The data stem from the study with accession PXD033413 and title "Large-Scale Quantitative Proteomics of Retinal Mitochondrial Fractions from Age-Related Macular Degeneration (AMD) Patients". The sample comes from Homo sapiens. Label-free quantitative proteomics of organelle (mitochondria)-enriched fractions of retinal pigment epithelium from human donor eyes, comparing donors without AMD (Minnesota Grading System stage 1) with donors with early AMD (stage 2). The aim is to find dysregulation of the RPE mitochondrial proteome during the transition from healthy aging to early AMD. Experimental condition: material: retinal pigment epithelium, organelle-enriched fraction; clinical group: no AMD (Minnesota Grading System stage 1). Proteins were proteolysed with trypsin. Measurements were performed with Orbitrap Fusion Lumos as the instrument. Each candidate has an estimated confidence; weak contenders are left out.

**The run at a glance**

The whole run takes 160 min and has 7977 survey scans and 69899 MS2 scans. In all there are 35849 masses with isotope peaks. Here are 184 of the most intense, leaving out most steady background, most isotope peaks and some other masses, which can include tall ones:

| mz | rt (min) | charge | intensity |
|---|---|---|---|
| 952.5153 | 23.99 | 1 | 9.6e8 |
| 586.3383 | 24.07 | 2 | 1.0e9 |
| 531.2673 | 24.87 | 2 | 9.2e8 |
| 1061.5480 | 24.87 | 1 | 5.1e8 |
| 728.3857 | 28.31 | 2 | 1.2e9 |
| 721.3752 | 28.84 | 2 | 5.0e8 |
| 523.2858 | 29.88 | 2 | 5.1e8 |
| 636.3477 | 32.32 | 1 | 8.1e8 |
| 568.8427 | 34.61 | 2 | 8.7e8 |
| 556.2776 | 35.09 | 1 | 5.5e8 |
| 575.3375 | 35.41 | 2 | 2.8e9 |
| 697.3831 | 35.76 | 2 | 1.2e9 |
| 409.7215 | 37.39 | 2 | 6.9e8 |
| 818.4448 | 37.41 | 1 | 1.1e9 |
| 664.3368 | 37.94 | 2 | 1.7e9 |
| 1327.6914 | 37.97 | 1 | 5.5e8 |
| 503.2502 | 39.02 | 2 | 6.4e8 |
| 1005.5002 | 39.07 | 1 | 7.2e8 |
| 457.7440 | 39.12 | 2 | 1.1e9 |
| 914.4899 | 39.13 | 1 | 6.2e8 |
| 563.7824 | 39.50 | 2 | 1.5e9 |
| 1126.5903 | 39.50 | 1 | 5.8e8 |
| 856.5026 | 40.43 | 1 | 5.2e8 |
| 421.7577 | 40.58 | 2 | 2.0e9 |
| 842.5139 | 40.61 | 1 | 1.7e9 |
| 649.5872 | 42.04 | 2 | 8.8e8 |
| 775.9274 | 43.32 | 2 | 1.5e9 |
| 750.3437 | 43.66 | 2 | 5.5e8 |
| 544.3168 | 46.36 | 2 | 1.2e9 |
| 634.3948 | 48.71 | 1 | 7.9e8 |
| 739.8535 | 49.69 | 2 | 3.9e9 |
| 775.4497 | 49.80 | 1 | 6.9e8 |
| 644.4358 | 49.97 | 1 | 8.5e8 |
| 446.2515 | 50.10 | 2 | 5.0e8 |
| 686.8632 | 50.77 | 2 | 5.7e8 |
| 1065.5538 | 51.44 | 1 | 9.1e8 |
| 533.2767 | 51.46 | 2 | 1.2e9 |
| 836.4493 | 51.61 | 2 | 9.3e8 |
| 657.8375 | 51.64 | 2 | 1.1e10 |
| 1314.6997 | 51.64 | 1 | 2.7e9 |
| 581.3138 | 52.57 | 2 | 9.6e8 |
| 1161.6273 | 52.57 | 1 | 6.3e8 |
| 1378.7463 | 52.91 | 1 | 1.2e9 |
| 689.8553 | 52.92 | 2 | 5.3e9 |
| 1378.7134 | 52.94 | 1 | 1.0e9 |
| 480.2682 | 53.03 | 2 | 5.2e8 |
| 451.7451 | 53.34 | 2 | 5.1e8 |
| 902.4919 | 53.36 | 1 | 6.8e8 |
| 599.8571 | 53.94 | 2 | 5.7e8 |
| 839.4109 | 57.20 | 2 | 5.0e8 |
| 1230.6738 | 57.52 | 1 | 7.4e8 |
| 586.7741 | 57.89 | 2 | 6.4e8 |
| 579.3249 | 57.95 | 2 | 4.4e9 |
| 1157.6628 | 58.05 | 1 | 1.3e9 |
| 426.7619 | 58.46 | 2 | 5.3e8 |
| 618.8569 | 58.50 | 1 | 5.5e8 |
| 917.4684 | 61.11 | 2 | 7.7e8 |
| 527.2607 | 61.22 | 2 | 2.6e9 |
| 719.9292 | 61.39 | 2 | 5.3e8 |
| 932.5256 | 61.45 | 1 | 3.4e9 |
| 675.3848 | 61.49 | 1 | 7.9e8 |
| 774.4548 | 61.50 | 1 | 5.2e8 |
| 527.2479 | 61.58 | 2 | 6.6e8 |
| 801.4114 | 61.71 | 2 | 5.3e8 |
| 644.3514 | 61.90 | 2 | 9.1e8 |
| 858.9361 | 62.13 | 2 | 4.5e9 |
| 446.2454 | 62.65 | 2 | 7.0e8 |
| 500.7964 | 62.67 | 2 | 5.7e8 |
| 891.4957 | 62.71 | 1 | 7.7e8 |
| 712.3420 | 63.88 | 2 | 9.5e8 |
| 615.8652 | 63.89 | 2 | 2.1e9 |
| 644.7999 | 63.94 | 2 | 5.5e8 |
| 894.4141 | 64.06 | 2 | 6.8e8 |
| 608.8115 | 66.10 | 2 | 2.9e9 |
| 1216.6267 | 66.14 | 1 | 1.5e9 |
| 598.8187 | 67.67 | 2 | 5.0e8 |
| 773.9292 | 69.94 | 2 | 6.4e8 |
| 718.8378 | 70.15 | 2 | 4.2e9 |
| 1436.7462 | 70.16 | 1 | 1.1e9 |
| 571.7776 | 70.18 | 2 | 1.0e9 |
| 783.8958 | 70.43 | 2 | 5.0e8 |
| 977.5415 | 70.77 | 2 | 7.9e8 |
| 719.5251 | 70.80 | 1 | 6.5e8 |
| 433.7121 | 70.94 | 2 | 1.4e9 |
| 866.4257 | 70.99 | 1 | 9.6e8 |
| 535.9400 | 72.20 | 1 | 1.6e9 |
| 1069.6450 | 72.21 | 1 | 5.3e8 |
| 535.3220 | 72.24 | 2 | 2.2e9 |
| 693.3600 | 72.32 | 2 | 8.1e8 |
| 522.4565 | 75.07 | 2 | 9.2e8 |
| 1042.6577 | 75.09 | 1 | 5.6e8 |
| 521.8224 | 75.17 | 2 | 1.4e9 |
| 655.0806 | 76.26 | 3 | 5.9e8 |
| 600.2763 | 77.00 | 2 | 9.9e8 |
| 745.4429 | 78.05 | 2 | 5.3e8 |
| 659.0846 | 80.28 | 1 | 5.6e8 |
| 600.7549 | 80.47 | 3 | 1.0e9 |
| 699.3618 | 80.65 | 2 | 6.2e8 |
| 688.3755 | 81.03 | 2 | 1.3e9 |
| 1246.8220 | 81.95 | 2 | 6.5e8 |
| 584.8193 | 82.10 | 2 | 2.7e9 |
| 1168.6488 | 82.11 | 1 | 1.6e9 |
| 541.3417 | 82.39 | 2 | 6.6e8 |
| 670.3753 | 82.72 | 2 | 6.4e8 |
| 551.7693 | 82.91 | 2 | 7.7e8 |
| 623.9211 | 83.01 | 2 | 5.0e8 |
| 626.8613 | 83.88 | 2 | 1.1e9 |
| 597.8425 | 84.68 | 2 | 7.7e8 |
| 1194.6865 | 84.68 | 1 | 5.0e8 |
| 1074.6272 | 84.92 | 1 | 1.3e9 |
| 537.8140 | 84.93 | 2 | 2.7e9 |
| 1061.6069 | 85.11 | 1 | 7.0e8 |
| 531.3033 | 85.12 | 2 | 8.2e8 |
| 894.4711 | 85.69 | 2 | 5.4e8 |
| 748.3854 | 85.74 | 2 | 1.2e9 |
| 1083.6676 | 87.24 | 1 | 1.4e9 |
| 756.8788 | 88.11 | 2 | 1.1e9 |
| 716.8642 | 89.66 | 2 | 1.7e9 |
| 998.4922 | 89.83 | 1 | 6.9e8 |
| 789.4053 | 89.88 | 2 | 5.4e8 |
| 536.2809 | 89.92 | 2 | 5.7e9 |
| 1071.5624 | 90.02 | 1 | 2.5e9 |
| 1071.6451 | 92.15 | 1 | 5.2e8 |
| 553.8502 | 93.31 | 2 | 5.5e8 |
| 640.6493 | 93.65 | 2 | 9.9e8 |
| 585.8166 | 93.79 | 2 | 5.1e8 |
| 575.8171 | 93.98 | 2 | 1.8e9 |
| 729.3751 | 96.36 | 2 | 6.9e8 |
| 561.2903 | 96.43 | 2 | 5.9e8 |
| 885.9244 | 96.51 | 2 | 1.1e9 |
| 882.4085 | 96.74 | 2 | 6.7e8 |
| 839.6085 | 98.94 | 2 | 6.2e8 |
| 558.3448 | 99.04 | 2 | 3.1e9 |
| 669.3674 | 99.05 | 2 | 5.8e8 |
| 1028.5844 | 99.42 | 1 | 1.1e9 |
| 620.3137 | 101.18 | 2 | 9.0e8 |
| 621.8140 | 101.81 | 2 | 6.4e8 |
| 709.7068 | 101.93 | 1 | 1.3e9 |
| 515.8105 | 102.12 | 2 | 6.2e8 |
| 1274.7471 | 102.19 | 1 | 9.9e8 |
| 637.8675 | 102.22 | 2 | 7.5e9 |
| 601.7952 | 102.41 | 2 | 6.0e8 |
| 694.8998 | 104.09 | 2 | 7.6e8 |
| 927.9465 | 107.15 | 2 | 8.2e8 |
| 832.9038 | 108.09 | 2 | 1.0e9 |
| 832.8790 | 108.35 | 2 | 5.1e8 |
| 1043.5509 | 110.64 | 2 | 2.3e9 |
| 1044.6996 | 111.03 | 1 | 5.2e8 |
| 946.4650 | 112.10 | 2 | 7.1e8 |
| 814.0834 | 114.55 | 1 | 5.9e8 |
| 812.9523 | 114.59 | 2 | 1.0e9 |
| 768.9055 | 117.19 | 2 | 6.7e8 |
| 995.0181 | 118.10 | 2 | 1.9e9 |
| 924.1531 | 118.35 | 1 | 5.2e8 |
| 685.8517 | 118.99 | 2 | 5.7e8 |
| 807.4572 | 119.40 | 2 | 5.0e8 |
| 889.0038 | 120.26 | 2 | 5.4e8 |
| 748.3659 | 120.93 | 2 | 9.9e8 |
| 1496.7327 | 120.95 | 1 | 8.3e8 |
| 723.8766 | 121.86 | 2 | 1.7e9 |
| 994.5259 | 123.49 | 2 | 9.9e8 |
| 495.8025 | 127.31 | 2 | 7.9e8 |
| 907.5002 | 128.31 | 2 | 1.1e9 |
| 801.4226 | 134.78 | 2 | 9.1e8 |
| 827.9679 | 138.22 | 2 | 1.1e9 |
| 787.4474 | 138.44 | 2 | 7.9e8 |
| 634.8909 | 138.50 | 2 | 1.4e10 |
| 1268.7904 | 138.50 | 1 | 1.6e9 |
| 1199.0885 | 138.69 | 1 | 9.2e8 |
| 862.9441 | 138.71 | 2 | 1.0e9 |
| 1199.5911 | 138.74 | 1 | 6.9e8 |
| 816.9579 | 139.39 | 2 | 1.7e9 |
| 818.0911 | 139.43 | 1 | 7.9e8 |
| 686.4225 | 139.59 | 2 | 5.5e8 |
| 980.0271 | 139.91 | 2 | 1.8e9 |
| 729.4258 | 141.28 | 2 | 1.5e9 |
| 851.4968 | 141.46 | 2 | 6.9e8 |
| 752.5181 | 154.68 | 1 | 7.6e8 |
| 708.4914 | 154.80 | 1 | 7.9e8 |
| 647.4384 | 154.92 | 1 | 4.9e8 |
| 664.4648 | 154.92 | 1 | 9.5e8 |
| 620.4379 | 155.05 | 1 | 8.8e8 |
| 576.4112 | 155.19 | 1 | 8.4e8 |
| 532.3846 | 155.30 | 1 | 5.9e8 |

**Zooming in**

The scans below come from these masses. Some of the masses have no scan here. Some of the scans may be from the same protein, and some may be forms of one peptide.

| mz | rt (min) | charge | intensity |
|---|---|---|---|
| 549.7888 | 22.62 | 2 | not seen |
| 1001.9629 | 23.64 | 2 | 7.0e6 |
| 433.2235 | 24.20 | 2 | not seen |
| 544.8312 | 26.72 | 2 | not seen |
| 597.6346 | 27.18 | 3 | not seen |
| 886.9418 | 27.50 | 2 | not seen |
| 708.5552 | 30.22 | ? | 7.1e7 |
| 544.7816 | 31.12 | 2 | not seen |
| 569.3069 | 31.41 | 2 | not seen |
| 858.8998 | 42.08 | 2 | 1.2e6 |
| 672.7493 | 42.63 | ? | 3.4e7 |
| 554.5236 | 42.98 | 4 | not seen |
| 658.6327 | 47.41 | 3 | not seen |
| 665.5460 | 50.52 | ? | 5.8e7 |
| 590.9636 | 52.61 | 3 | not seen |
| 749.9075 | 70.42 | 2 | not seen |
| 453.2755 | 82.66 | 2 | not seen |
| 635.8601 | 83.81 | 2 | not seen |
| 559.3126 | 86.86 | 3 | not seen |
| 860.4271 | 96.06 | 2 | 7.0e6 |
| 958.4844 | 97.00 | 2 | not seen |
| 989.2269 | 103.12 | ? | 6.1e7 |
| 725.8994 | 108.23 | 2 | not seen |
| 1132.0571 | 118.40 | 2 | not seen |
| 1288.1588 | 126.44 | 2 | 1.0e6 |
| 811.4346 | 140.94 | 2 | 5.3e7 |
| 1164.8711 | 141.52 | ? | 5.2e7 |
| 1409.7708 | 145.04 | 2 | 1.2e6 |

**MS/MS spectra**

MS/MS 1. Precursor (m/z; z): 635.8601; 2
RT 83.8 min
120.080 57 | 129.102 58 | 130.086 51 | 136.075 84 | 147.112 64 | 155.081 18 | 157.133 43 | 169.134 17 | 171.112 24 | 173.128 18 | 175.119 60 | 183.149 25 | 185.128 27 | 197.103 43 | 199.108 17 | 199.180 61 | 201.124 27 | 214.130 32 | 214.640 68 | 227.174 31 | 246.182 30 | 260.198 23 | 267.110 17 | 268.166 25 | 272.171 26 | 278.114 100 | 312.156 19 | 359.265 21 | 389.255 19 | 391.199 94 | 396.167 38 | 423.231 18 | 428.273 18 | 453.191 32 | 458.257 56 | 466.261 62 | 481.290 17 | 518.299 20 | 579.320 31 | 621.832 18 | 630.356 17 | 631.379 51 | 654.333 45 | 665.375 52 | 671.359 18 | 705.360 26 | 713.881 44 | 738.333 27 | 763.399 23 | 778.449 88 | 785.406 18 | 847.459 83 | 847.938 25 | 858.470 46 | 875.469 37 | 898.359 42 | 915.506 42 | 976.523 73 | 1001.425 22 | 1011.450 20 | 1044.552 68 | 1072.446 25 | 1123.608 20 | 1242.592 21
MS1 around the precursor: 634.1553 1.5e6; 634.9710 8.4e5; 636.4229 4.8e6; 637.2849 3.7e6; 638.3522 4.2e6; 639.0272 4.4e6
Assigned peaks: [(175.12, "y1 +R"), (389.26, "y3 +TI"), (518.30, "y4 +E"), (631.38, "y5 +L"), (778.45, "y6 +F"), (915.51, "y7 +H"), (458.26, "y7^2"), (1044.55, "y8 +E"), (579.32, "y9^2 +L"), (227.17, "b2 +IL"), (199.18, "a2"), (120.08, "F immonium")]
Ranked matches:
1. ILEHFLETIR | confident
From: Rap guanine nucleotide exchange factor 4 (RAPGEF4, Q8WZA2)
Probably mixed in: GRPGLPSPVDFLAGDRPR/3 at m/z 636.34, with b2 214.13, y2 272.17, y3 428.27, b5 481.29, b7 665.38, y6 671.36, b10 976.52

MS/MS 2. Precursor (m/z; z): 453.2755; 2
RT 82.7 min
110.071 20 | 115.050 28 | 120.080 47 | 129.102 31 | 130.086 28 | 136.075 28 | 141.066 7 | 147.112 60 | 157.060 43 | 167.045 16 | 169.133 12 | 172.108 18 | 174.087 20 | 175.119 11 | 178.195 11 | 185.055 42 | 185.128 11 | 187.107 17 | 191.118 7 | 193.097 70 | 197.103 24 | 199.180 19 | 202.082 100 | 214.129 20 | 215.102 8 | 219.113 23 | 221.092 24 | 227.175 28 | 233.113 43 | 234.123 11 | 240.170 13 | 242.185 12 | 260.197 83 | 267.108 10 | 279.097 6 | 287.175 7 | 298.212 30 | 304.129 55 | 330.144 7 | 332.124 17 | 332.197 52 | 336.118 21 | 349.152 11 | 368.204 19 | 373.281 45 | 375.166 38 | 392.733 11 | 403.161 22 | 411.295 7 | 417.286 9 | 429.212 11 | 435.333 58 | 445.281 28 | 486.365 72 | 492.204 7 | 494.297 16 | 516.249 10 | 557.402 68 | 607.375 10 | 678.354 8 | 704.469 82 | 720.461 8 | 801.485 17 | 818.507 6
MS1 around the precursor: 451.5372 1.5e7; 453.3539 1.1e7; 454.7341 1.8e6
Assigned peaks: [(147.11, "y1 +K"), (260.20, "y2 +L"), (373.28, "y3 +L"), (486.37, "y4 +L"), (557.40, "y5 +A"), (704.47, "y6 +F"), (818.51, "y7 +N"), (202.08, "b2 +SN"), (349.15, "b3 +F"), (129.10, "y1-H2O"), (130.09, "y1-NH3"), (242.19, "y2-H2O"), (801.49, "y7-NH3"), (185.06, "b2-NH3"), (332.12, "b3-NH3"), (403.16, "b4-NH3"), (516.25, "b5-NH3"), (174.09, "a2"), (185.13, "internal AL"), (191.12, "internal FA-CO"), (199.18, "internal LL-CO"), (219.11, "internal FA"), (227.18, "internal LL"), (298.21, "internal ALL"), (332.20, "internal FAL"), (411.30, "internal ALLL"), (445.28, "internal FALL"), (120.08, "F immonium")]
Ranked matches:
1. SNFALLLK | confident
From: Cytochrome P450 20A1 (CYP20A1, Q6UW02)

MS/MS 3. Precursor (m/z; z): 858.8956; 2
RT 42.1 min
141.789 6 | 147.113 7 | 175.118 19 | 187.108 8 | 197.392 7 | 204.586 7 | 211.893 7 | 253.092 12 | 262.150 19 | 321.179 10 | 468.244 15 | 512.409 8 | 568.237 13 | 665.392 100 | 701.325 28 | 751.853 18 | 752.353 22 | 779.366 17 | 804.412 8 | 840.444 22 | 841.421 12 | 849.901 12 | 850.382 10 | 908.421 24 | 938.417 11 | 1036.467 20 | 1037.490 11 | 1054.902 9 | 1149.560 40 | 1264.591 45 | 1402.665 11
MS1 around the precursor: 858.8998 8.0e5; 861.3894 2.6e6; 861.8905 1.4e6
Assigned peaks: [(175.12, "y1 +R"), (262.15, "y2 +S"), (779.37, "y6"), (908.42, "y7 +E"), (1036.47, "y8 +Q"), (1149.56, "y9 +L"), (1264.59, "y10 +D"), (701.33, "y11^2 +H"), (751.85, "y12^2 +T"), (568.24, "b5"), (938.42, "b8 +LQE"), (187.11, "a2"), (849.90, "precursor-H2O^2"), (850.38, "precursor-NH3^2"), (253.09, "internal HD"), (752.35, "y12^2 M+1")]
Ranked matches:
1. DVTHDLQEMKEESR | confident
From: Solute carrier family 2, facilitated glucose transporter member 1 (SLC2A1, P11166)

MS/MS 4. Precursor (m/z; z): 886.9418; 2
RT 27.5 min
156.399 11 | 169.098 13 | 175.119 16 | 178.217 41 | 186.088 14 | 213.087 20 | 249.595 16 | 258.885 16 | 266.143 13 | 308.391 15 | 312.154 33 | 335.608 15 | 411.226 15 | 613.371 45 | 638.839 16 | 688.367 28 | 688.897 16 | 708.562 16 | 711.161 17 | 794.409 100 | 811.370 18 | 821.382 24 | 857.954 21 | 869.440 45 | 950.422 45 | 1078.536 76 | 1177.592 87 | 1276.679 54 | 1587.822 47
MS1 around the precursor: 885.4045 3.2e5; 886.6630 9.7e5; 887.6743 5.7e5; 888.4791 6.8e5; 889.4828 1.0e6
Assigned peaks: [(175.12, "y1 +R"), (821.38, "y6"), (950.42, "y7 +E"), (1078.54, "y8 +K"), (1177.59, "y9 +V"), (1276.68, "y10 +V"), (638.84, "y10^2"), (688.37, "y11^2 +V"), (1587.82, "y13 +PD"), (794.41, "y13^2"), (186.09, "b2 +GQ"), (213.09, "internal PD"), (312.15, "internal PDV"), (411.23, "internal PDVV")]
Ranked matches:
1. GQPDVVVKED[Dehydrated]EEYKR | tentative
2. GQPDVVVKEDE[Dehydrated]EYKR | doubtful
3. GQPDVVVKEDEE[Dehydrated]YKR | doubtful
From: Acetyl-CoA acetyltransferase, mitochondrial (ACAT1, P24752)

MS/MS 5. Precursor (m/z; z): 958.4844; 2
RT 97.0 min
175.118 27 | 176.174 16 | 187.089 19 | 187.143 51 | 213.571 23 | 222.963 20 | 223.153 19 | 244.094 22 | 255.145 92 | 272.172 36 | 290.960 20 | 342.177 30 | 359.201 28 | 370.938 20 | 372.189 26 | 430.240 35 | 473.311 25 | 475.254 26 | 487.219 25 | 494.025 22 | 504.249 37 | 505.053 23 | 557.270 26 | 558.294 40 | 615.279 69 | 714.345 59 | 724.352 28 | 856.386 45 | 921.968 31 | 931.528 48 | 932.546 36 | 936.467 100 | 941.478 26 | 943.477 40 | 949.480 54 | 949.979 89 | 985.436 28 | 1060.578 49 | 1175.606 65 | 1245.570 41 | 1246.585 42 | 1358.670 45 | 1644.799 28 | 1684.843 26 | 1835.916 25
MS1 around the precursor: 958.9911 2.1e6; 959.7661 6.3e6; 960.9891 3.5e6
Assigned peaks: [(175.12, "y1 +R"), (272.17, "y2 +P"), (359.20, "y3 +S"), (430.24, "y4 +A"), (558.29, "y5 +Q"), (931.53, "y8 +FLI"), (1060.58, "y9 +E"), (1175.61, "y10 +D"), (856.39, "b7"), (985.44, "b8 +E"), (1245.57, "b10 +FL"), (1358.67, "b11 +I"), (1644.80, "b14 +QAS"), (255.15, "y2-NH3"), (342.18, "y3-NH3"), (724.35, "b6-NH3"), (187.14, "a2"), (949.48, "precursor-H2O^2"), (949.98, "precursor-NH3^2")]
Ranked matches:
1. TLD[Dehydrated]SWRDEFLIQASPR | tentative
2. T[Dehydrated]LDSWRDEFLIQASPR | doubtful
3. TLDS[Dehydrated]WRDEFLIQASPR | doubtful
From: Ras-related protein Rab-7a (RAB7A, P51149)

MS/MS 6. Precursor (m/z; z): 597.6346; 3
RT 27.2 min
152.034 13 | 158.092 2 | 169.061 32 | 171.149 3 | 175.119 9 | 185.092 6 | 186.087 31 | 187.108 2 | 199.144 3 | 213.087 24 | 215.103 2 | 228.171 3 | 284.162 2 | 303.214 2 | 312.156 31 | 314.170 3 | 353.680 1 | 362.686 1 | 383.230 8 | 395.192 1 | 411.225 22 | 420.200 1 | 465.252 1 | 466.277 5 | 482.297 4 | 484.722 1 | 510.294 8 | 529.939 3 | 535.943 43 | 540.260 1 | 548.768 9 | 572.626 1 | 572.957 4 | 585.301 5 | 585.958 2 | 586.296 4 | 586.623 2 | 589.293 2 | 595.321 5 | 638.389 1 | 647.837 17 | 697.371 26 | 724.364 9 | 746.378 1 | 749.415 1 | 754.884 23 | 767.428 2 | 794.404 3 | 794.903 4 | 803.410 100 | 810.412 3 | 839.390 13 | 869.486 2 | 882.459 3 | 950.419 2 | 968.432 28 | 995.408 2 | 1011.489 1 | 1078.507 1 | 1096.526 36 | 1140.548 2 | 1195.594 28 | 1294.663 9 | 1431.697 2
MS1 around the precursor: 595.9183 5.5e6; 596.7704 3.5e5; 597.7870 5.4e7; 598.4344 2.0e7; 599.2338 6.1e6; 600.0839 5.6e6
Assigned peaks: [(175.12, "y1 +R"), (303.21, "y2 +K"), (466.28, "y3 +Y"), (595.32, "y4 +E"), (724.36, "y5 +E"), (362.69, "y5^2"), (839.39, "y6 +D"), (420.20, "y6^2"), (968.43, "y7 +E"), (484.72, "y7^2"), (1096.53, "y8 +K"), (548.77, "y8^2"), (1195.59, "y9 +V"), (1294.66, "y10 +V"), (647.84, "y10^2"), (697.37, "y11^2 +V"), (754.88, "y12^2 +D"), (803.41, "y13^2 +P"), (535.94, "y13^3"), (186.09, "b2 +GQ"), (353.68, "y5-H2O^2"), (950.42, "y7-H2O"), (540.26, "y8-NH3^2"), (589.29, "y9-H2O^2"), (746.38, "y12-NH3^2"), (794.40, "y13-H2O^2"), (794.90, "y13-NH3^2"), (169.06, "b2-NH3"), (158.09, "a2"), (171.15, "internal VV-CO"), (185.09, "internal PD-CO"), (187.11, "internal DV-CO"), (199.14, "internal VV"), (213.09, "internal PD"), (215.10, "internal DV"), (228.17, "internal VK"), (312.16, "internal PDV"), (314.17, "internal DVV"), (411.23, "internal PDVV"), (510.29, "internal PDVVV"), (638.39, "internal PDVVVK")]
Ranked matches:
1. GQPDVVVKEDEEYKR | confident
From: Acetyl-CoA acetyltransferase, mitochondrial (ACAT1, P24752)

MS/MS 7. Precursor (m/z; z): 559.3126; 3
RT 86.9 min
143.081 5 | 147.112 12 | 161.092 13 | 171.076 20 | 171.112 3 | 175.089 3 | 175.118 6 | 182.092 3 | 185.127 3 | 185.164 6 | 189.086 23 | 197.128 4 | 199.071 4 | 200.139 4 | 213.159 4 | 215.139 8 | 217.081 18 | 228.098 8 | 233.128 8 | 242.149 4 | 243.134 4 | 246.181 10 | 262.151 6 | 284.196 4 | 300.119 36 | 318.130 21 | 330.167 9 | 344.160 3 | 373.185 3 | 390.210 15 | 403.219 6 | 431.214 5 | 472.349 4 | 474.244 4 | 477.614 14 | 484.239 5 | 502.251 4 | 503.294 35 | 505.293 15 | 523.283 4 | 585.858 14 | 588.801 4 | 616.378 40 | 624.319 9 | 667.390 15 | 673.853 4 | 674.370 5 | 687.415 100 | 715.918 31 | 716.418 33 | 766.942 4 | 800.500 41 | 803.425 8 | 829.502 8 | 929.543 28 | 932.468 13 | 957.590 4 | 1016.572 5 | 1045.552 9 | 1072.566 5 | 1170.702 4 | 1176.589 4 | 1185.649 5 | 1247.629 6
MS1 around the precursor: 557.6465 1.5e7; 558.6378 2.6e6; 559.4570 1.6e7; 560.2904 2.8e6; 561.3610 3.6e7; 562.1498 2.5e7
Assigned peaks: [(147.11, "y1 +K"), (246.18, "y2 +V"), (472.35, "y4 +LI"), (716.42, "y6 +ED"), (829.50, "y7 +L"), (957.59, "y8 +K"), (1170.70, "y11 +GGV"), (585.86, "y11^2"), (667.39, "y12^2 +Y"), (715.92, "y13^2 +P"), (477.61, "y13^3"), (228.10, "b3-H2O")]
Ranked matches:
1. GSTPYGGVKLEDLIVK | confident
From: Acetyl-CoA acetyltransferase, mitochondrial (ACAT1, P24752)

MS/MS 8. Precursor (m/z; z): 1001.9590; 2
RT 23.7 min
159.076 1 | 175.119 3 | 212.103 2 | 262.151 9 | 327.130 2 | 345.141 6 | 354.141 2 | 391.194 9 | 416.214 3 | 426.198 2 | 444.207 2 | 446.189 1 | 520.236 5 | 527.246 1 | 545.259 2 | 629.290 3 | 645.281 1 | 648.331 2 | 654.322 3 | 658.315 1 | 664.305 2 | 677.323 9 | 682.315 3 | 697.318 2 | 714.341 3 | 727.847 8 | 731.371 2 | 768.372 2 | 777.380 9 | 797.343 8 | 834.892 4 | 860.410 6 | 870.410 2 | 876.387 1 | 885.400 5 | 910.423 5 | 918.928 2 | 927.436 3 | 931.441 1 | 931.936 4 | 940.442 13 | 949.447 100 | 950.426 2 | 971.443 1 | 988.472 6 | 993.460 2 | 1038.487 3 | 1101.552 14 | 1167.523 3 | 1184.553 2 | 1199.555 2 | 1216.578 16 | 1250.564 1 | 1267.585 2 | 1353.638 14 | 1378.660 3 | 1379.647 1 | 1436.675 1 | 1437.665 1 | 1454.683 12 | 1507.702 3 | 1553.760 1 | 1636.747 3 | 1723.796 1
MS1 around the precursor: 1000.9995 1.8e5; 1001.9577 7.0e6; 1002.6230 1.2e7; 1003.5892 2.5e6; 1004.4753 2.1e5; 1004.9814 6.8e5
Assigned peaks: [(175.12, "y1 +R"), (262.15, "y2 +S"), (391.19, "y3 +E"), (520.24, "y4 +E"), (648.33, "y5 +K"), (159.08, "b2 +GT"), (345.14, "b4 +AD"), (444.21, "b5 +V"), (545.26, "b6 +T"), (682.32, "b7 +H"), (797.34, "b8 +D"), (910.42, "b9 +L"), (1038.49, "b10 +Q"), (1167.52, "b11 +E"), (212.10, "b3-H2O"), (327.13, "b4-H2O"), (426.20, "b5-H2O"), (527.25, "b6-H2O"), (664.31, "b7-H2O"), (416.21, "a5"), (654.32, "a7"), (354.14, "internal THD")]
Ranked matches:
1. GTADVTHDLQEM[Carbamidomethyl]KEESR | leaning
2. GTADVTHDLQEMK[Carbamidomethyl]EESR | doubtful
From: Solute carrier family 2, facilitated glucose transporter member 1 (SLC2A1, P11166), if the peptide is right

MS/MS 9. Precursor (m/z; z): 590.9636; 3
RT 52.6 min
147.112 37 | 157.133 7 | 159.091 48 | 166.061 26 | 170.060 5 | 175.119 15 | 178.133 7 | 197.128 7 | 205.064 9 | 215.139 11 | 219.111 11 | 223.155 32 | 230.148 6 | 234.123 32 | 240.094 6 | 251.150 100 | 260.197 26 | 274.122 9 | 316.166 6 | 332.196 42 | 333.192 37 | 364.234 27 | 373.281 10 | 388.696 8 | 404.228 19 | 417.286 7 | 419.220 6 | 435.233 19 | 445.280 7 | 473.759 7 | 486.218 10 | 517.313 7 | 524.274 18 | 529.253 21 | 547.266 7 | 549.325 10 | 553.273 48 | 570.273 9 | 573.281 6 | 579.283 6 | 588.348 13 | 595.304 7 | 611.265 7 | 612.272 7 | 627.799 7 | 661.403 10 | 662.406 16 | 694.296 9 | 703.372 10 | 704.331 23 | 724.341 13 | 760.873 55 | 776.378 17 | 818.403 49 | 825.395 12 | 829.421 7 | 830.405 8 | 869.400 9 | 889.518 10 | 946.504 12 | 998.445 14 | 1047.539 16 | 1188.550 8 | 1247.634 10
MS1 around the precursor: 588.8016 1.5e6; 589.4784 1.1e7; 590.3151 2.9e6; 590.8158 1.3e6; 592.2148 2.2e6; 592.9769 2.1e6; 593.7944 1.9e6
Assigned peaks: [(147.11, "y1 +K"), (333.19, "y2 +W"), (404.23, "y3 +A"), (517.31, "y4 +L"), (588.35, "y5 +A"), (703.37, "y6 +D"), (818.40, "y7 +D"), (946.50, "y8 +K"), (473.76, "y8^2"), (1047.54, "y9 +T"), (1247.63, "y11 +AE"), (704.33, "y12^2 +C[Carbamidomethyl]"), (760.87, "y13^2 +L"), (553.27, "y14^3 +H"), (251.15, "b2 +LH"), (364.23, "b3 +L"), (524.27, "b4 +C[Carbamidomethyl]"), (595.30, "b5 +A"), (724.34, "b6 +E"), (825.40, "b7 +T"), (627.80, "b11^2"), (316.17, "y2-NH3"), (223.16, "a2"), (230.15, "internal TK"), (274.12, "internal LC[Carbamidomethyl]"), (159.09, "W immonium")]
Ranked matches:
1. LHLC[Carbamidomethyl]AETKDDALAWK | confident
From: Pleckstrin homology domain-containing family B member 1 (PLEKHB1, Q9UF11)

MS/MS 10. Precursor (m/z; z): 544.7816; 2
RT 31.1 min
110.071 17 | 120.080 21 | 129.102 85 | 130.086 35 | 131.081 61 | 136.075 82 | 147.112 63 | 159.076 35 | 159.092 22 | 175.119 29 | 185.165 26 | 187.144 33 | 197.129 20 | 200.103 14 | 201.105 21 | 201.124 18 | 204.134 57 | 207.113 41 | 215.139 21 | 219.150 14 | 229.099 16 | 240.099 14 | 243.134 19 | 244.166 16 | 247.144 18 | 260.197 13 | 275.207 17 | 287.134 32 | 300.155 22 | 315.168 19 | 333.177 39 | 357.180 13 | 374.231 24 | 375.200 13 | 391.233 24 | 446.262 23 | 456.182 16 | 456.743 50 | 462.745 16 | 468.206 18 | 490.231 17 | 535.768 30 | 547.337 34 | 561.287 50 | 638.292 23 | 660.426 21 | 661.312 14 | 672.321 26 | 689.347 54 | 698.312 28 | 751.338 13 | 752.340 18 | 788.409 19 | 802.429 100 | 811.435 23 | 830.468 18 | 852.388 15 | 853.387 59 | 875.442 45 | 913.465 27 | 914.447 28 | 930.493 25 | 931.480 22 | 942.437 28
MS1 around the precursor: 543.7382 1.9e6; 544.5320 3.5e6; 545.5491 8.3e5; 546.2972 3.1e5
Assigned peaks: [(147.11, "y1 +K"), (204.13, "y2 +G"), (333.18, "y3 +E"), (446.26, "y4 +I"), (561.29, "y5 +D"), (689.35, "y6 +Q"), (802.43, "y7 +L"), (930.49, "y8 +Q"), (159.08, "b2 +SA"), (287.13, "b3 +Q"), (942.44, "b9"), (129.10, "y1-H2O"), (130.09, "y1-NH3"), (315.17, "y3-H2O"), (672.32, "y6-NH3"), (913.47, "y8-NH3"), (456.74, "y8-H2O^2"), (131.08, "a2"), (535.77, "precursor-H2O^2"), (200.10, "internal AQ"), (215.14, "internal IE-CO"), (243.13, "internal IE"), (300.16, "internal IEG")]
Ranked matches:
1. SAQLQDIEGK | confident
From: Cytochrome P450 20A1 (CYP20A1, Q6UW02)

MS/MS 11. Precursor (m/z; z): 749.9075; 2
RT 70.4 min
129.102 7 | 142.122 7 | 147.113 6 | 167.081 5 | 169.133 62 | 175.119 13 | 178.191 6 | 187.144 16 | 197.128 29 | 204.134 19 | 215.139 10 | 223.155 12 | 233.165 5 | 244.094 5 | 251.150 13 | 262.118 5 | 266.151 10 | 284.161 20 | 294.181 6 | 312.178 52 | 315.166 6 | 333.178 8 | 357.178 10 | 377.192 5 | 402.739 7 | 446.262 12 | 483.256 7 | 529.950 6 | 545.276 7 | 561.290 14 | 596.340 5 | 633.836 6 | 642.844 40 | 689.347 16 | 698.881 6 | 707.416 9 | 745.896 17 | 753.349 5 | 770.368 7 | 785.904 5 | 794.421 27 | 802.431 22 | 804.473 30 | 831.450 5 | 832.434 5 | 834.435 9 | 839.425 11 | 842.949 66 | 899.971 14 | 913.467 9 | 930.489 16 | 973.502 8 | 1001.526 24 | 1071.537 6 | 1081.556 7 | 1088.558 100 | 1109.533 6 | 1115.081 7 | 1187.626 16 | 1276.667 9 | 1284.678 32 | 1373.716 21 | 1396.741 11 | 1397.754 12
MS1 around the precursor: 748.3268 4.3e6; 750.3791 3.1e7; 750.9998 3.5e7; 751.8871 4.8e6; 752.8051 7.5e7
Relative to scan 10, the neutral mass is about 410.25 Da heavier. The peaks in common include that scan's y1, y2, y3, y4, y5, y6, y7 and y8.
Assigned peaks: [(147.11, "y1 +K"), (204.13, "y2 +G"), (333.18, "y3 +E"), (446.26, "y4 +I"), (561.29, "y5 +D"), (689.35, "y6 +Q"), (802.43, "y7 +L"), (930.49, "y8 +Q"), (1001.53, "y9 +A"), (1088.56, "y10 +S"), (1187.63, "y11 +V"), (1284.68, "y12 +P"), (642.84, "y12^2"), (215.14, "b2 +LT"), (129.10, "y1-H2O"), (315.17, "y3-H2O"), (913.47, "y8-NH3"), (1071.54, "y10-NH3"), (633.84, "y12-H2O^2"), (197.13, "b2-H2O"), (294.18, "b3-H2O"), (187.14, "a2"), (244.09, "internal QD"), (266.15, "internal PVS-H2O"), (284.16, "internal PVS"), (357.18, "internal LQD"), (483.26, "internal PVSAQ"), (596.34, "internal PVSAQL")]
Ranked matches:
1. LTPVSAQLQDIEGK | confident
From: Cytochrome P450 20A1 (CYP20A1, Q6UW02)

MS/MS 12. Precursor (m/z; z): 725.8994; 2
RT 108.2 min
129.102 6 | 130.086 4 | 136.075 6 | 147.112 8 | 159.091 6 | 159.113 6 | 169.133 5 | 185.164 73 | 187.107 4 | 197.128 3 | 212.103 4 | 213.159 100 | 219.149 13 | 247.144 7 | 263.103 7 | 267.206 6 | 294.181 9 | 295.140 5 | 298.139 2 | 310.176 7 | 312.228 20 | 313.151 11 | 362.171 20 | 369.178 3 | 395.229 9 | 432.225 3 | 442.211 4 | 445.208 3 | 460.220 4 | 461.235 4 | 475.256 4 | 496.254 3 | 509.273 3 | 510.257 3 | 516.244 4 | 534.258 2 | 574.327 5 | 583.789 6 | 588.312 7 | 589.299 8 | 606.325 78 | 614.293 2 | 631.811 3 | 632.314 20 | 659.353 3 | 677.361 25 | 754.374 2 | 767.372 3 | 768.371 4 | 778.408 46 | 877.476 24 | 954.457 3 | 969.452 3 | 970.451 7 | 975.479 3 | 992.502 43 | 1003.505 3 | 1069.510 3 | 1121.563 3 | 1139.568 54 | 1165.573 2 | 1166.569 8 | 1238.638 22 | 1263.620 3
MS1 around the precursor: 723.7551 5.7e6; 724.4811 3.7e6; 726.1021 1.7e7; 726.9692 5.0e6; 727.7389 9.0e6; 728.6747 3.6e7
Assigned peaks: [(147.11, "y1 +K"), (294.18, "y2 +F"), (395.23, "y3 +T"), (509.27, "y4 +N"), (606.33, "y5 +P"), (677.36, "y6 +A"), (778.41, "y7 +T"), (877.48, "y8 +V"), (992.50, "y9 +D"), (1139.57, "y10 +F"), (1238.64, "y11 +V"), (213.16, "b2 +VL"), (312.23, "b3 +V"), (574.33, "b5 +FD"), (129.10, "y1-H2O"), (130.09, "y1-NH3"), (588.31, "y5-H2O"), (589.30, "y5-NH3"), (659.35, "y6-H2O"), (975.48, "y9-NH3"), (1121.56, "y10-H2O"), (185.16, "a2"), (212.10, "internal PN"), (219.15, "internal VF-CO"), (247.14, "internal VF"), (263.10, "internal FD"), (295.14, "internal PNT-H2O"), (313.15, "internal PNT"), (362.17, "internal VFD"), (460.22, "internal PNTF"), (461.24, "internal VFDV"), (475.26, "internal LVFD")]
Ranked matches:
1. VLVFDVTAPNTFK | confident
From: Ras-related protein Rab-7a (RAB7A, P51149)

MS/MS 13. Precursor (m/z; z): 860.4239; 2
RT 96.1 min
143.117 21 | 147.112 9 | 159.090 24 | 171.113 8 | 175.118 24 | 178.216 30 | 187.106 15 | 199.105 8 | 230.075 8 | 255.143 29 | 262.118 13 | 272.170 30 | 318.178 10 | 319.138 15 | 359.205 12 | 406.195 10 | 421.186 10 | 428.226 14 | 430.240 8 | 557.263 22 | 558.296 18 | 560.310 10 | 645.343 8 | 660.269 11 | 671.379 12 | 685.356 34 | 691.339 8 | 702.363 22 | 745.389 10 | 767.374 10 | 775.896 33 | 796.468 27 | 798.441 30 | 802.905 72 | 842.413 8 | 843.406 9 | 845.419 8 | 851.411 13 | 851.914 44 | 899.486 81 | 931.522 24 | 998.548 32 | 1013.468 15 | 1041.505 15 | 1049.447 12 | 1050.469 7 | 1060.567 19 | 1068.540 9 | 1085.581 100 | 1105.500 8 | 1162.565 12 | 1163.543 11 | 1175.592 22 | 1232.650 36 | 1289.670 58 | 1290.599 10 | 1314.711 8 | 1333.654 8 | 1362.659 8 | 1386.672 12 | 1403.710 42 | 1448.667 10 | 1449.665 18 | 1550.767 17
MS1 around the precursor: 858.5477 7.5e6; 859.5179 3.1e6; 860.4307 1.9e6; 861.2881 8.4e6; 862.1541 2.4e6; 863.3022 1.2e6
Assigned peaks: [(175.12, "y1 +R"), (272.17, "y2 +P"), (359.21, "y3 +S"), (430.24, "y4 +A"), (558.30, "y5 +Q"), (671.38, "y6 +I"), (931.52, "y8 +FL"), (1060.57, "y9 +E"), (1175.59, "y10 +D"), (802.91, "y13^2 +SWR"), (660.27, "b5"), (1049.45, "b8 +EFL"), (1290.60, "b10 +IQ"), (1448.67, "b12 +AS"), (255.14, "y2-NH3"), (851.41, "precursor-H2O^2"), (851.91, "precursor-NH3^2"), (159.09, "W immonium")]
Ranked matches:
1. DSWRDEFLIQASPR | confident
From: Ras-related protein Rab-7a (RAB7A, P51149)

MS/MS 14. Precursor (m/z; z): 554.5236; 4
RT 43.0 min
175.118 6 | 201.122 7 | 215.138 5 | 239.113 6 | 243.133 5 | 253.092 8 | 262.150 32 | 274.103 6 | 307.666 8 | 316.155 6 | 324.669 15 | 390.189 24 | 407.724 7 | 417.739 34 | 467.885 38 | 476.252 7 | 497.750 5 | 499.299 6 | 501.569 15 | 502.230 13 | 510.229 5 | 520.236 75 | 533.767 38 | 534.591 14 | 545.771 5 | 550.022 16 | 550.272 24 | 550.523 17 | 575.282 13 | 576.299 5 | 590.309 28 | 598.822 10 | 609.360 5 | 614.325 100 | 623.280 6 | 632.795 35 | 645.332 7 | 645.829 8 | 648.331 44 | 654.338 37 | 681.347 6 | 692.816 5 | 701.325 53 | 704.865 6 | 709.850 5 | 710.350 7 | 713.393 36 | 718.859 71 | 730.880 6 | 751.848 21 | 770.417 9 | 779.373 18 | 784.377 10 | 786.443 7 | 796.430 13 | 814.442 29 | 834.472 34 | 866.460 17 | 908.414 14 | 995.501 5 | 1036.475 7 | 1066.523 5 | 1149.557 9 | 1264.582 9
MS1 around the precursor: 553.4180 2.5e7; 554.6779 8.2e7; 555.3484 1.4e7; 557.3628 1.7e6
Compared with scan 3, the neutral mass is about 498.29 Da heavier. Shared peaks include that scan's y2, y6, y7, y8, y9, y10, y11^2 and y12^2. Moved by the same mass: that scan's b5 to 1066.52 (b10 here).
Assigned peaks: [(175.12, "y1 +R"), (262.15, "y2 +S"), (520.24, "y4 +EE"), (648.33, "y5 +K"), (324.67, "y5^2"), (779.37, "y6 +M"), (390.19, "y6^2"), (908.41, "y7 +E"), (1036.48, "y8 +Q"), (1149.56, "y9 +L"), (575.28, "y9^2"), (1264.58, "y10 +D"), (632.80, "y10^2"), (701.33, "y11^2 +H"), (467.89, "y11^3"), (751.85, "y12^2 +T"), (501.57, "y12^3"), (534.59, "y13^3 +V"), (499.30, "b5"), (614.33, "b6 +D"), (307.67, "b6^2"), (713.39, "b7 +V"), (814.44, "b8 +T"), (407.72, "b8^2"), (476.25, "b9^2 +H"), (1066.52, "b10 +D"), (533.77, "b10^2"), (590.31, "b11^2 +L"), (654.34, "b12^2 +Q"), (718.86, "b13^2 +E"), (784.38, "b14^2 +M"), (502.23, "y4-H2O"), (316.16, "y5-NH3^2"), (510.23, "y8-NH3^2"), (692.82, "y11-NH3^2"), (796.43, "b8-H2O"), (645.33, "b12-H2O^2"), (645.83, "b12-NH3^2"), (709.85, "b13-H2O^2"), (710.35, "b13-NH3^2"), (786.44, "a8"), (550.02, "precursor-H2O^4"), (550.27, "precursor-NH3^4"), (201.12, "internal VT"), (239.11, "internal TH"), (253.09, "internal HD"), (550.52, "precursor-NH3^4 M+1")]
Ranked matches:
1. LRGTADVTHDLQEMKEESR | confident
From: Solute carrier family 2, facilitated glucose transporter member 1 (SLC2A1, P11166)

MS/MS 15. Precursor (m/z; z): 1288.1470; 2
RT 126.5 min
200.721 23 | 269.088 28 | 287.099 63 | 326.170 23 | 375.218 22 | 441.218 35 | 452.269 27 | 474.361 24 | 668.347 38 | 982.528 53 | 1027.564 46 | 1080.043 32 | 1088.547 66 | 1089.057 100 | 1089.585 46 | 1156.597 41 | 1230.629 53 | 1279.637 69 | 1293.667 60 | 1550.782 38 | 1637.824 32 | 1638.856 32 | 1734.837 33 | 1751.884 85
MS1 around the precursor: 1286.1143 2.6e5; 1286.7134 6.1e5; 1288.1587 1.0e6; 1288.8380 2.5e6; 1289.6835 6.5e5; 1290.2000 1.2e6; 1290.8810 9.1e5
Assigned peaks: [(441.22, "y3 +HER"), (668.35, "y5 +NL"), (1027.56, "y8 +FLV"), (1156.60, "y9 +E"), (1293.67, "y10 +H"), (1550.78, "y13 +GSL"), (1637.82, "y14 +S"), (1751.88, "y15 +N"), (982.53, "y17^2 +IV"), (1088.55, "y19^2 +PD"), (1230.63, "y22^2 +GNL"), (287.10, "b3 +DGN"), (1734.84, "y15-NH3"), (1080.04, "y19-NH3^2"), (269.09, "b3-H2O"), (1279.64, "precursor-NH3^2"), (326.17, "internal LPD"), (1089.06, "y19^2 M+1")]
Ranked matches:
1. DGNLPDIVNSGSLHEFLVNLHER | confident
From: Cytochrome P450 20A1 (CYP20A1, Q6UW02)

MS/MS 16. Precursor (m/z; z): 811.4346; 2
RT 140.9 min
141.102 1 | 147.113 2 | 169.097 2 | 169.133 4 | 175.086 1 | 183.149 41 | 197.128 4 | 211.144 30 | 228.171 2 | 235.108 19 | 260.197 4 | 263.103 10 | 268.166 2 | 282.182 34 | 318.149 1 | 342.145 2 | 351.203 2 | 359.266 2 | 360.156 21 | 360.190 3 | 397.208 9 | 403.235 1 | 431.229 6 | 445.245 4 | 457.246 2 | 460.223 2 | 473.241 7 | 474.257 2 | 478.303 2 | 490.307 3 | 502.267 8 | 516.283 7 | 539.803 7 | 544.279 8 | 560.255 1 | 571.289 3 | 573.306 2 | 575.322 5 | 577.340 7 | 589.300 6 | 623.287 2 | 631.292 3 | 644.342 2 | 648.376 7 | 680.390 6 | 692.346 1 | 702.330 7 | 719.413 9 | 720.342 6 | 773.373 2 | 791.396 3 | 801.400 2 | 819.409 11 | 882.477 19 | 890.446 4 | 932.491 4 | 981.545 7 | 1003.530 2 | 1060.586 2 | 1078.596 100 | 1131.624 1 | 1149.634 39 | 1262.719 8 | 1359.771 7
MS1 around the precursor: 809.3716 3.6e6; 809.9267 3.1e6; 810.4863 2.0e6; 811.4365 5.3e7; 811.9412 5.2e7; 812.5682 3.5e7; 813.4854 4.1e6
Assigned peaks: [(147.11, "y1 +K"), (260.20, "y2 +L"), (359.27, "y3 +V"), (490.31, "y4 +M"), (577.34, "y5 +S"), (648.38, "y6 +A"), (719.41, "y7 +A"), (882.48, "y8 +Y"), (981.55, "y9 +V"), (1078.60, "y10 +P"), (539.80, "y10^2"), (1149.63, "y11 +A"), (575.32, "y11^2"), (1262.72, "y12 +I"), (1359.77, "y13 +P"), (680.39, "y13^2"), (263.10, "b2 +DF"), (360.16, "b3 +P"), (473.24, "b4 +I"), (544.28, "b5 +A"), (351.20, "y7-H2O^2"), (1060.59, "y10-H2O"), (1131.62, "y11-H2O"), (342.15, "b3-H2O"), (235.11, "a2"), (445.25, "a4"), (516.28, "a5"), (141.10, "internal AP-CO"), (169.10, "internal AP"), (169.13, "internal PV-CO"), (183.15, "internal PI-CO"), (197.13, "internal PV"), (211.14, "internal PI"), (268.17, "internal APV"), (282.18, "internal PIA"), (318.15, "internal SMV"), (360.19, "internal PVY"), (431.23, "internal APVY"), (478.30, "internal PIAPV"), (502.27, "internal PVYAA"), (589.30, "internal PVYAAS")]
Ranked matches:
1. DFPIAPVYAASMVLK | confident
From: Acetyl-CoA acetyltransferase, mitochondrial (ACAT1, P24752)

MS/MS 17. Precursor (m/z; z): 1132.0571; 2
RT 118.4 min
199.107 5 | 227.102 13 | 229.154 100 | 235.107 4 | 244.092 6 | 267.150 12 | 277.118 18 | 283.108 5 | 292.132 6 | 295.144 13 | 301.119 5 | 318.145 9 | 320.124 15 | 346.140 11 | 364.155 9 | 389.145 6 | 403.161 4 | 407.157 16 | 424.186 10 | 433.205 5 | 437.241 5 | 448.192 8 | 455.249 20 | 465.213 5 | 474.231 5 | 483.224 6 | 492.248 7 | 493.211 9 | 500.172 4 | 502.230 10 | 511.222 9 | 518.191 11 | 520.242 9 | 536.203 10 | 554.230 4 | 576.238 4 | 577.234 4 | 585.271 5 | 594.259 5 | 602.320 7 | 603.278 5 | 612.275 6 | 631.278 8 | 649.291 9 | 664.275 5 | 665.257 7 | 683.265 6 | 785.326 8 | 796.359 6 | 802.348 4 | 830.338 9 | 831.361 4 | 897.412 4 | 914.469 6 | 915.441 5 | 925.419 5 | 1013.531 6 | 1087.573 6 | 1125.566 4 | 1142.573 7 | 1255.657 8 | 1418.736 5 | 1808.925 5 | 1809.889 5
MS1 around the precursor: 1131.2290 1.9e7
Assigned peaks: [(229.15, "y2 +PI"), (455.25, "y4 +PE"), (602.32, "y5 +F"), (914.47, "b8"), (1013.53, "b9 +V"), (1142.57, "b10 +E"), (1255.66, "b11 +L"), (1418.74, "b12 +Y"), (437.24, "y4-H2O"), (389.15, "internal YNE-H2O"), (407.16, "internal YNE"), (520.24, "internal ELYN"), (554.23, "internal YNEF")]
Ranked matches:
1. NALKQETEVELYNEFPEPI | fairly confident
From: Ras-related protein Rab-7a (RAB7A, P51149)

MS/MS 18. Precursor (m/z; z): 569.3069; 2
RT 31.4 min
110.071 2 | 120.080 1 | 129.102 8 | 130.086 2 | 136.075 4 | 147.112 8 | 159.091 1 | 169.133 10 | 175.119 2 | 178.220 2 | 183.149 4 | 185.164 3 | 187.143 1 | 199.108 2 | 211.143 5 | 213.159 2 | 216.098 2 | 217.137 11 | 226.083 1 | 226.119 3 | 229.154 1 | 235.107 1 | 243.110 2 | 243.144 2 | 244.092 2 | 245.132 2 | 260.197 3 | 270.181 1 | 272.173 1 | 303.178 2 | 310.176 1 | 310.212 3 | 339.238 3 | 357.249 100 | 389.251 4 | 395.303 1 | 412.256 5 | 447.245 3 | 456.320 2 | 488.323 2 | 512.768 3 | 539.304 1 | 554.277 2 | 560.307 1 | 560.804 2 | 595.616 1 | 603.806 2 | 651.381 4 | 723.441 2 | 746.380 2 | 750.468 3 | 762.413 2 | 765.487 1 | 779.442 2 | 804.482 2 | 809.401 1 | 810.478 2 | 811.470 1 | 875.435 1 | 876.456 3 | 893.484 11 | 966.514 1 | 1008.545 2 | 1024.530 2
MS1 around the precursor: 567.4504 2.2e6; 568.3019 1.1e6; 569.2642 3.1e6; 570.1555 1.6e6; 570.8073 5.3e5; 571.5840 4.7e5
Assigned peaks: [(147.11, "y1 +K"), (389.25, "y3 +NK"), (488.32, "y4 +V"), (651.38, "y5 +Y"), (779.44, "y6 +Q"), (893.48, "y7 +N"), (447.25, "y7^2"), (1024.53, "y8 +M"), (512.77, "y8^2"), (245.13, "b2 +LM"), (129.10, "y1-H2O"), (130.09, "y1-NH3"), (762.41, "y6-NH3"), (876.46, "y7-NH3"), (217.14, "a2"), (560.31, "precursor-H2O^2"), (560.80, "precursor-NH3^2"), (136.08, "Y immonium")]
Ranked matches:
1. LMNQYVNKK | confident
From: Ras-related protein Rab-7a (RAB7A, P51149)

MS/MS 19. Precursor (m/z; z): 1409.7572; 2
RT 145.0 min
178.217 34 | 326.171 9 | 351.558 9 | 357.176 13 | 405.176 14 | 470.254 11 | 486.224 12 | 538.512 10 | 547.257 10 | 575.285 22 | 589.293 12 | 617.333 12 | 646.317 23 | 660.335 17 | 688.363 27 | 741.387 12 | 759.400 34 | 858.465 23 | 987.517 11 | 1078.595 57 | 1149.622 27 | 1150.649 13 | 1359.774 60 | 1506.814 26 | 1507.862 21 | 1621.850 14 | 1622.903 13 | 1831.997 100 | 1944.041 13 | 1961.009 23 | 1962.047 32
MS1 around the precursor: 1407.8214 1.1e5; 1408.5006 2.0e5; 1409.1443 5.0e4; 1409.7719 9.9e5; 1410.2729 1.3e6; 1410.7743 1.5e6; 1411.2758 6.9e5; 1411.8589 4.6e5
Against scan 16, the neutral mass is about 1196.65 Da heavier. Recurring here: scan 16's y10, y11 and y13.
Assigned peaks: [(1078.60, "y10"), (1149.62, "y11 +A"), (1359.77, "y13 +PI"), (1506.81, "y14 +F"), (1621.85, "y15 +D"), (1832.00, "y17 +PI"), (1961.01, "y18 +E"), (617.33, "b6"), (688.36, "b7 +A"), (759.40, "b8 +A"), (858.47, "b9 +V"), (987.52, "b10 +E"), (1944.04, "y18-NH3"), (741.39, "b8-H2O"), (326.17, "internal VEP"), (357.18, "internal DAAV"), (405.18, "internal AFAD"), (589.29, "internal PVYAAS")]
Ranked matches:
1. IVAFADAAVEPIDFPIAPVYAASMVLK | fairly confident
From: Acetyl-CoA acetyltransferase, mitochondrial (ACAT1, P24752)

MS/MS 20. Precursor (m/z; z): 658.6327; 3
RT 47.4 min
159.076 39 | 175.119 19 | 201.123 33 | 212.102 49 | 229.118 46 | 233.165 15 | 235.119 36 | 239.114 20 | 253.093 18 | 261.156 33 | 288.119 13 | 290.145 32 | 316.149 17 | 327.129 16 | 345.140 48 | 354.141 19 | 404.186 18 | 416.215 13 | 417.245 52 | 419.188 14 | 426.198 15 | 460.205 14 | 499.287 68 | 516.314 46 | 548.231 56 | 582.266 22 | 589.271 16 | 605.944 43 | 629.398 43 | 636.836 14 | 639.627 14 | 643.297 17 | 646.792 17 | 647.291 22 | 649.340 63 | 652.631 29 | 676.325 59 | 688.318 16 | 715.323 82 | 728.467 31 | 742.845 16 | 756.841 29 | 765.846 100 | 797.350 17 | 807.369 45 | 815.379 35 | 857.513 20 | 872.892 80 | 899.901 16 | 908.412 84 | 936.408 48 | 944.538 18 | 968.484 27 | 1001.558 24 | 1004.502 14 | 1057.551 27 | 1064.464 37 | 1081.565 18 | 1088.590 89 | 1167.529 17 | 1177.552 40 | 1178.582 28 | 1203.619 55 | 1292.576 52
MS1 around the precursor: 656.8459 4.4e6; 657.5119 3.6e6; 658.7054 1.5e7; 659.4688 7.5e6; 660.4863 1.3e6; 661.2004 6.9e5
Assigned peaks: [(175.12, "y1 +R"), (290.15, "y2 +S[Formyl]"), (419.19, "y3 +E"), (548.23, "y4 +E"), (676.33, "y5 +K"), (807.37, "y6 +M"), (404.19, "y6^2"), (936.41, "y7 +E"), (1064.46, "y8 +Q"), (1177.55, "y9 +L"), (1292.58, "y10 +D"), (646.79, "y10^2"), (715.32, "y11^2 +H"), (765.85, "y12^2 +T"), (815.38, "y13^2 +V"), (872.89, "y14^2 +D"), (582.27, "y14^3"), (908.41, "y15^2 +A"), (605.94, "y15^3"), (639.63, "y16^3 +T"), (159.08, "b2 +GT"), (345.14, "b4 +AD"), (1167.53, "b11"), (756.84, "y12-H2O^2"), (899.90, "y15-NH3^2"), (212.10, "b3-H2O"), (327.13, "b4-H2O"), (426.20, "b5-H2O"), (652.63, "precursor-H2O^3"), (201.12, "internal VT"), (229.12, "internal DL"), (239.11, "internal TH"), (253.09, "internal HD"), (288.12, "internal TAD"), (316.15, "internal DVT"), (354.14, "internal THD"), (647.29, "y10^2 M+1")]
Ranked matches:
1. GTADVTHDLQEMKEES[Formyl]R | fairly confident
From: Solute carrier family 2, facilitated glucose transporter member 1 (SLC2A1, P11166)

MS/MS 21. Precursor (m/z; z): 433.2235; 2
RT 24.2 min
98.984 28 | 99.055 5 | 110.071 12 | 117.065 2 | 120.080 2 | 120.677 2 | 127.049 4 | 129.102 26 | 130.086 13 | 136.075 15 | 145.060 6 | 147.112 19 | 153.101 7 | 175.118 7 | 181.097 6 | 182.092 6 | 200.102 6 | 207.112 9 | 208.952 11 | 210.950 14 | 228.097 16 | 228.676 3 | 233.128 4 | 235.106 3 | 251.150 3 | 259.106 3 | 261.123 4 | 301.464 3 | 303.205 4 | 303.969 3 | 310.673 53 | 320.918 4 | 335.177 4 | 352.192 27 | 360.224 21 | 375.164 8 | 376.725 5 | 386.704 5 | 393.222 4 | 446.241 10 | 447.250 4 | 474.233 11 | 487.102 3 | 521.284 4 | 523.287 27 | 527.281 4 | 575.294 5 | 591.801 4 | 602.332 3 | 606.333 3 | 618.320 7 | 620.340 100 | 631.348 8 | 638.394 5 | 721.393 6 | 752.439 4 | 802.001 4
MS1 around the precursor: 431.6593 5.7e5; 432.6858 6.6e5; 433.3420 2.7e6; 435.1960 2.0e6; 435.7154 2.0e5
Against scan 7, this peptide measures about 810.48 Da lighter. Recurring here: that scan's y1. Moved by the same mass, divided by the ion's charge: scan 7's y11 to 360.22 (y4 here), y13^2 to 310.67 (y6^2 here).
Assigned peaks: [(147.11, "y1 +K"), (303.21, "y3 +GV"), (360.22, "y4 +G"), (523.29, "y5 +Y"), (620.34, "y6 +P"), (310.67, "y6^2"), (721.39, "y7 +T"), (145.06, "b2 +GS"), (129.10, "y1-H2O"), (130.09, "y1-NH3"), (352.19, "y7-H2O^2"), (127.05, "b2-H2O"), (228.10, "b3-H2O"), (117.07, "a2"), (233.13, "internal PY-CO"), (261.12, "internal PY"), (375.16, "internal PYGG"), (474.23, "internal PYGGV"), (136.08, "Y immonium")]
Ranked matches:
1. GSTPYGGVK | confident
From: Acetyl-CoA acetyltransferase, mitochondrial (ACAT1, P24752)

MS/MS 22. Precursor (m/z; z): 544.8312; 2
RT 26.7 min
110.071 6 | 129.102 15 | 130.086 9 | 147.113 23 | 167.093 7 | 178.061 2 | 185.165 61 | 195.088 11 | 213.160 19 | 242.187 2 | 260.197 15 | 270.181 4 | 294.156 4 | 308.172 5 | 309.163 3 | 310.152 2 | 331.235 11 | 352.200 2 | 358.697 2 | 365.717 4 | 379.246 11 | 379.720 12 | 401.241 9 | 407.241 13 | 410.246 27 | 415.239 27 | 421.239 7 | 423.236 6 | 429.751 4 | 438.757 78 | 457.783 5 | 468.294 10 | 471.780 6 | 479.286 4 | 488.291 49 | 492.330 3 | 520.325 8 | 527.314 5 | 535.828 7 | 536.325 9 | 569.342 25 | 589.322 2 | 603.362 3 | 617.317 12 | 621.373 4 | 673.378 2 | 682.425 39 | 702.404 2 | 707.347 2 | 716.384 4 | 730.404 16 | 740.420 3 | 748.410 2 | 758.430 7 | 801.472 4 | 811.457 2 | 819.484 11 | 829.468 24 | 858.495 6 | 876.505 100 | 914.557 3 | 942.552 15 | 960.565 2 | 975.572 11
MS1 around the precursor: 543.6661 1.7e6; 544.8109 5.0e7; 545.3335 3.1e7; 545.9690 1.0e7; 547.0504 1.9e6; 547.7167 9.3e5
Assigned peaks: [(147.11, "y1 +K"), (260.20, "y2 +L"), (331.24, "y3 +A"), (468.29, "y4 +H"), (569.34, "y5 +T"), (682.43, "y6 +L"), (819.48, "y7 +H"), (410.25, "y7^2"), (876.51, "y8 +G"), (438.76, "y8^2"), (975.57, "y9 +V"), (488.29, "y9^2"), (213.16, "b2 +IV"), (270.18, "b3 +G"), (407.24, "b4 +H"), (520.33, "b5 +L"), (621.37, "b6 +T"), (758.43, "b7 +H"), (379.72, "b7^2"), (829.47, "b8 +A"), (415.24, "b8^2"), (942.55, "b9 +L"), (471.78, "b9^2"), (129.10, "y1-H2O"), (130.09, "y1-NH3"), (801.47, "y7-H2O"), (401.24, "y7-H2O^2"), (858.50, "y8-H2O"), (429.75, "y8-H2O^2"), (479.29, "y9-H2O^2"), (603.36, "b6-H2O"), (740.42, "b7-H2O"), (811.46, "b8-H2O"), (185.17, "a2"), (242.19, "a3"), (379.25, "a4"), (492.33, "a5"), (914.56, "a9"), (535.83, "precursor-H2O^2"), (536.33, "precursor-NH3^2"), (167.09, "internal GH-CO"), (195.09, "internal GH"), (294.16, "internal VGH"), (308.17, "internal GHL"), (310.15, "internal THA"), (352.20, "internal HLT"), (423.24, "internal LTHA"), (110.07, "H immonium")]
Ranked matches:
1. IVGHLTHALK | confident
From: Acetyl-CoA acetyltransferase, mitochondrial (ACAT1, P24752)

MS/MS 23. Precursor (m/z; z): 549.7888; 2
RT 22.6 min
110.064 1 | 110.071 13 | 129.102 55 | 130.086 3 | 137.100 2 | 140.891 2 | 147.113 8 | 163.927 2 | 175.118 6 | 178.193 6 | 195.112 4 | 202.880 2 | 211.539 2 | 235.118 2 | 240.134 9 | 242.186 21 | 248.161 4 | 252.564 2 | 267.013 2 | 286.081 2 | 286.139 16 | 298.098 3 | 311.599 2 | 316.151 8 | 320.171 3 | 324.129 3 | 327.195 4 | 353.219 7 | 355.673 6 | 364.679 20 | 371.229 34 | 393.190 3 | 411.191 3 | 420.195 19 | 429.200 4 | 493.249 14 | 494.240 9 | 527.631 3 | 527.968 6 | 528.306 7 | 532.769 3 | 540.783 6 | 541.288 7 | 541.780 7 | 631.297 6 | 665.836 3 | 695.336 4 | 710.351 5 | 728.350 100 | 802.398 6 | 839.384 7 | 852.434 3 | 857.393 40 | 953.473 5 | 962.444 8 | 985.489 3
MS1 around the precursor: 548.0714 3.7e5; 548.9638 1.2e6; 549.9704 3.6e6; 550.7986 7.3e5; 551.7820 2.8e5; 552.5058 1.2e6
Assigned peaks: [(175.12, "y1 +R"), (393.19, "y3 +MS"), (494.24, "y4 +T"), (631.30, "y5 +H"), (316.15, "y5^2"), (728.35, "y6 +P"), (364.68, "y6^2"), (857.39, "y7 +E"), (429.20, "y7^2"), (985.49, "y8 +K"), (493.25, "y8^2"), (242.19, "b2 +LK"), (371.23, "b3 +E"), (355.67, "y6-H2O^2"), (839.38, "y7-H2O"), (420.20, "y7-H2O^2"), (353.22, "b3-H2O"), (540.78, "precursor-H2O^2"), (235.12, "internal PH"), (110.07, "H immonium"), (541.29, "precursor-H2O^2 M+1")]
Ranked matches:
1. LKEPHTMSR | confident
From: Lysophospholipase D GDPD1 (GDPD1, Q8N9F7)

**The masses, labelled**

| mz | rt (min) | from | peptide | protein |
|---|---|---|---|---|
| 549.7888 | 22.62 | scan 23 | LKEPHTMSR | GDPD1 |
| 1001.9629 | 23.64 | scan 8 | GTADVTHDLQEM[Carbamidomethyl]KEESR (uncertain) | SLC2A1, if the peptide is right |
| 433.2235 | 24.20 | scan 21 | GSTPYGGVK | ACAT1 |
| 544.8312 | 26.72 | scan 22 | IVGHLTHALK | ACAT1 |
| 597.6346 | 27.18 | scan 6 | GQPDVVVKEDEEYKR | ACAT1 |
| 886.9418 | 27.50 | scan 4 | GQPDVVVKED[Dehydrated]EEYKR (site uncertain) | ACAT1 |
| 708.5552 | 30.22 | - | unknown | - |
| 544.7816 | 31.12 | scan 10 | SAQLQDIEGK | CYP20A1 |
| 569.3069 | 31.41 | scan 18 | LMNQYVNKK | RAB7A |
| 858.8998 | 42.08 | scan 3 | DVTHDLQEMKEESR | SLC2A1 |
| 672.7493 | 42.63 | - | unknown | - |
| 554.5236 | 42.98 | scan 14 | LRGTADVTHDLQEMKEESR | SLC2A1 |
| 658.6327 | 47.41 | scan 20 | GTADVTHDLQEMKEES[Formyl]R | SLC2A1 |
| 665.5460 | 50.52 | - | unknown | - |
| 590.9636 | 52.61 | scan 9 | LHLC[Carbamidomethyl]AETKDDALAWK | PLEKHB1 |
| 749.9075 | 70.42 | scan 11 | LTPVSAQLQDIEGK | CYP20A1 |
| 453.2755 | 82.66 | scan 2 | SNFALLLK | CYP20A1 |
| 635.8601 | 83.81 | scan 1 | ILEHFLETIR | RAPGEF4 |
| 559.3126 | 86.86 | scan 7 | GSTPYGGVKLEDLIVK | ACAT1 |
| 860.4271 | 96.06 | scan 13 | DSWRDEFLIQASPR | RAB7A |
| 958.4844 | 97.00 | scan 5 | TLD[Dehydrated]SWRDEFLIQASPR (site uncertain) | RAB7A |
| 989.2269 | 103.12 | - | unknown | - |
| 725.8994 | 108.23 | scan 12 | VLVFDVTAPNTFK | RAB7A |
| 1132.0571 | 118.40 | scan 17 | NALKQETEVELYNEFPEPI | RAB7A |
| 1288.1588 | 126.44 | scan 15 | DGNLPDIVNSGSLHEFLVNLHER | CYP20A1 |
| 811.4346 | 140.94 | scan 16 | DFPIAPVYAASMVLK | ACAT1 |
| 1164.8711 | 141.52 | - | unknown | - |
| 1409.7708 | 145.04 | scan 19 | IVAFADAAVEPIDFPIAPVYAASMVLK | ACAT1 |

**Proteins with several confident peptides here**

- Scans 2, 10, 11 and 15: 4 peptides of Cytochrome P450 20A1 (CYP20A1, Q6UW02). These scans cover residues 42-64, 137-144 and 339-352 of its 462 residues.
- Scans 3, 14 and 20: 3 peptides of Solute carrier family 2, facilitated glucose transporter member 1 (SLC2A1, P11166). These scans cover residues 231-249 of its 492 residues. Scan 8 may belong here too.
- Scans 4, 6, 7, 16, 19, 21 and 22: 6 peptides of Acetyl-CoA acetyltransferase, mitochondrial (ACAT1, P24752). These scans cover residues 166-181, 244-258, 312-338 and 394-403 of its 427 residues.
- Scans 5, 12, 13, 17 and 18: 5 peptides of Ras-related protein Rab-7a (RAB7A, P51149). These scans cover residues 24-32, 85-113 and 172-190 of its 207 residues.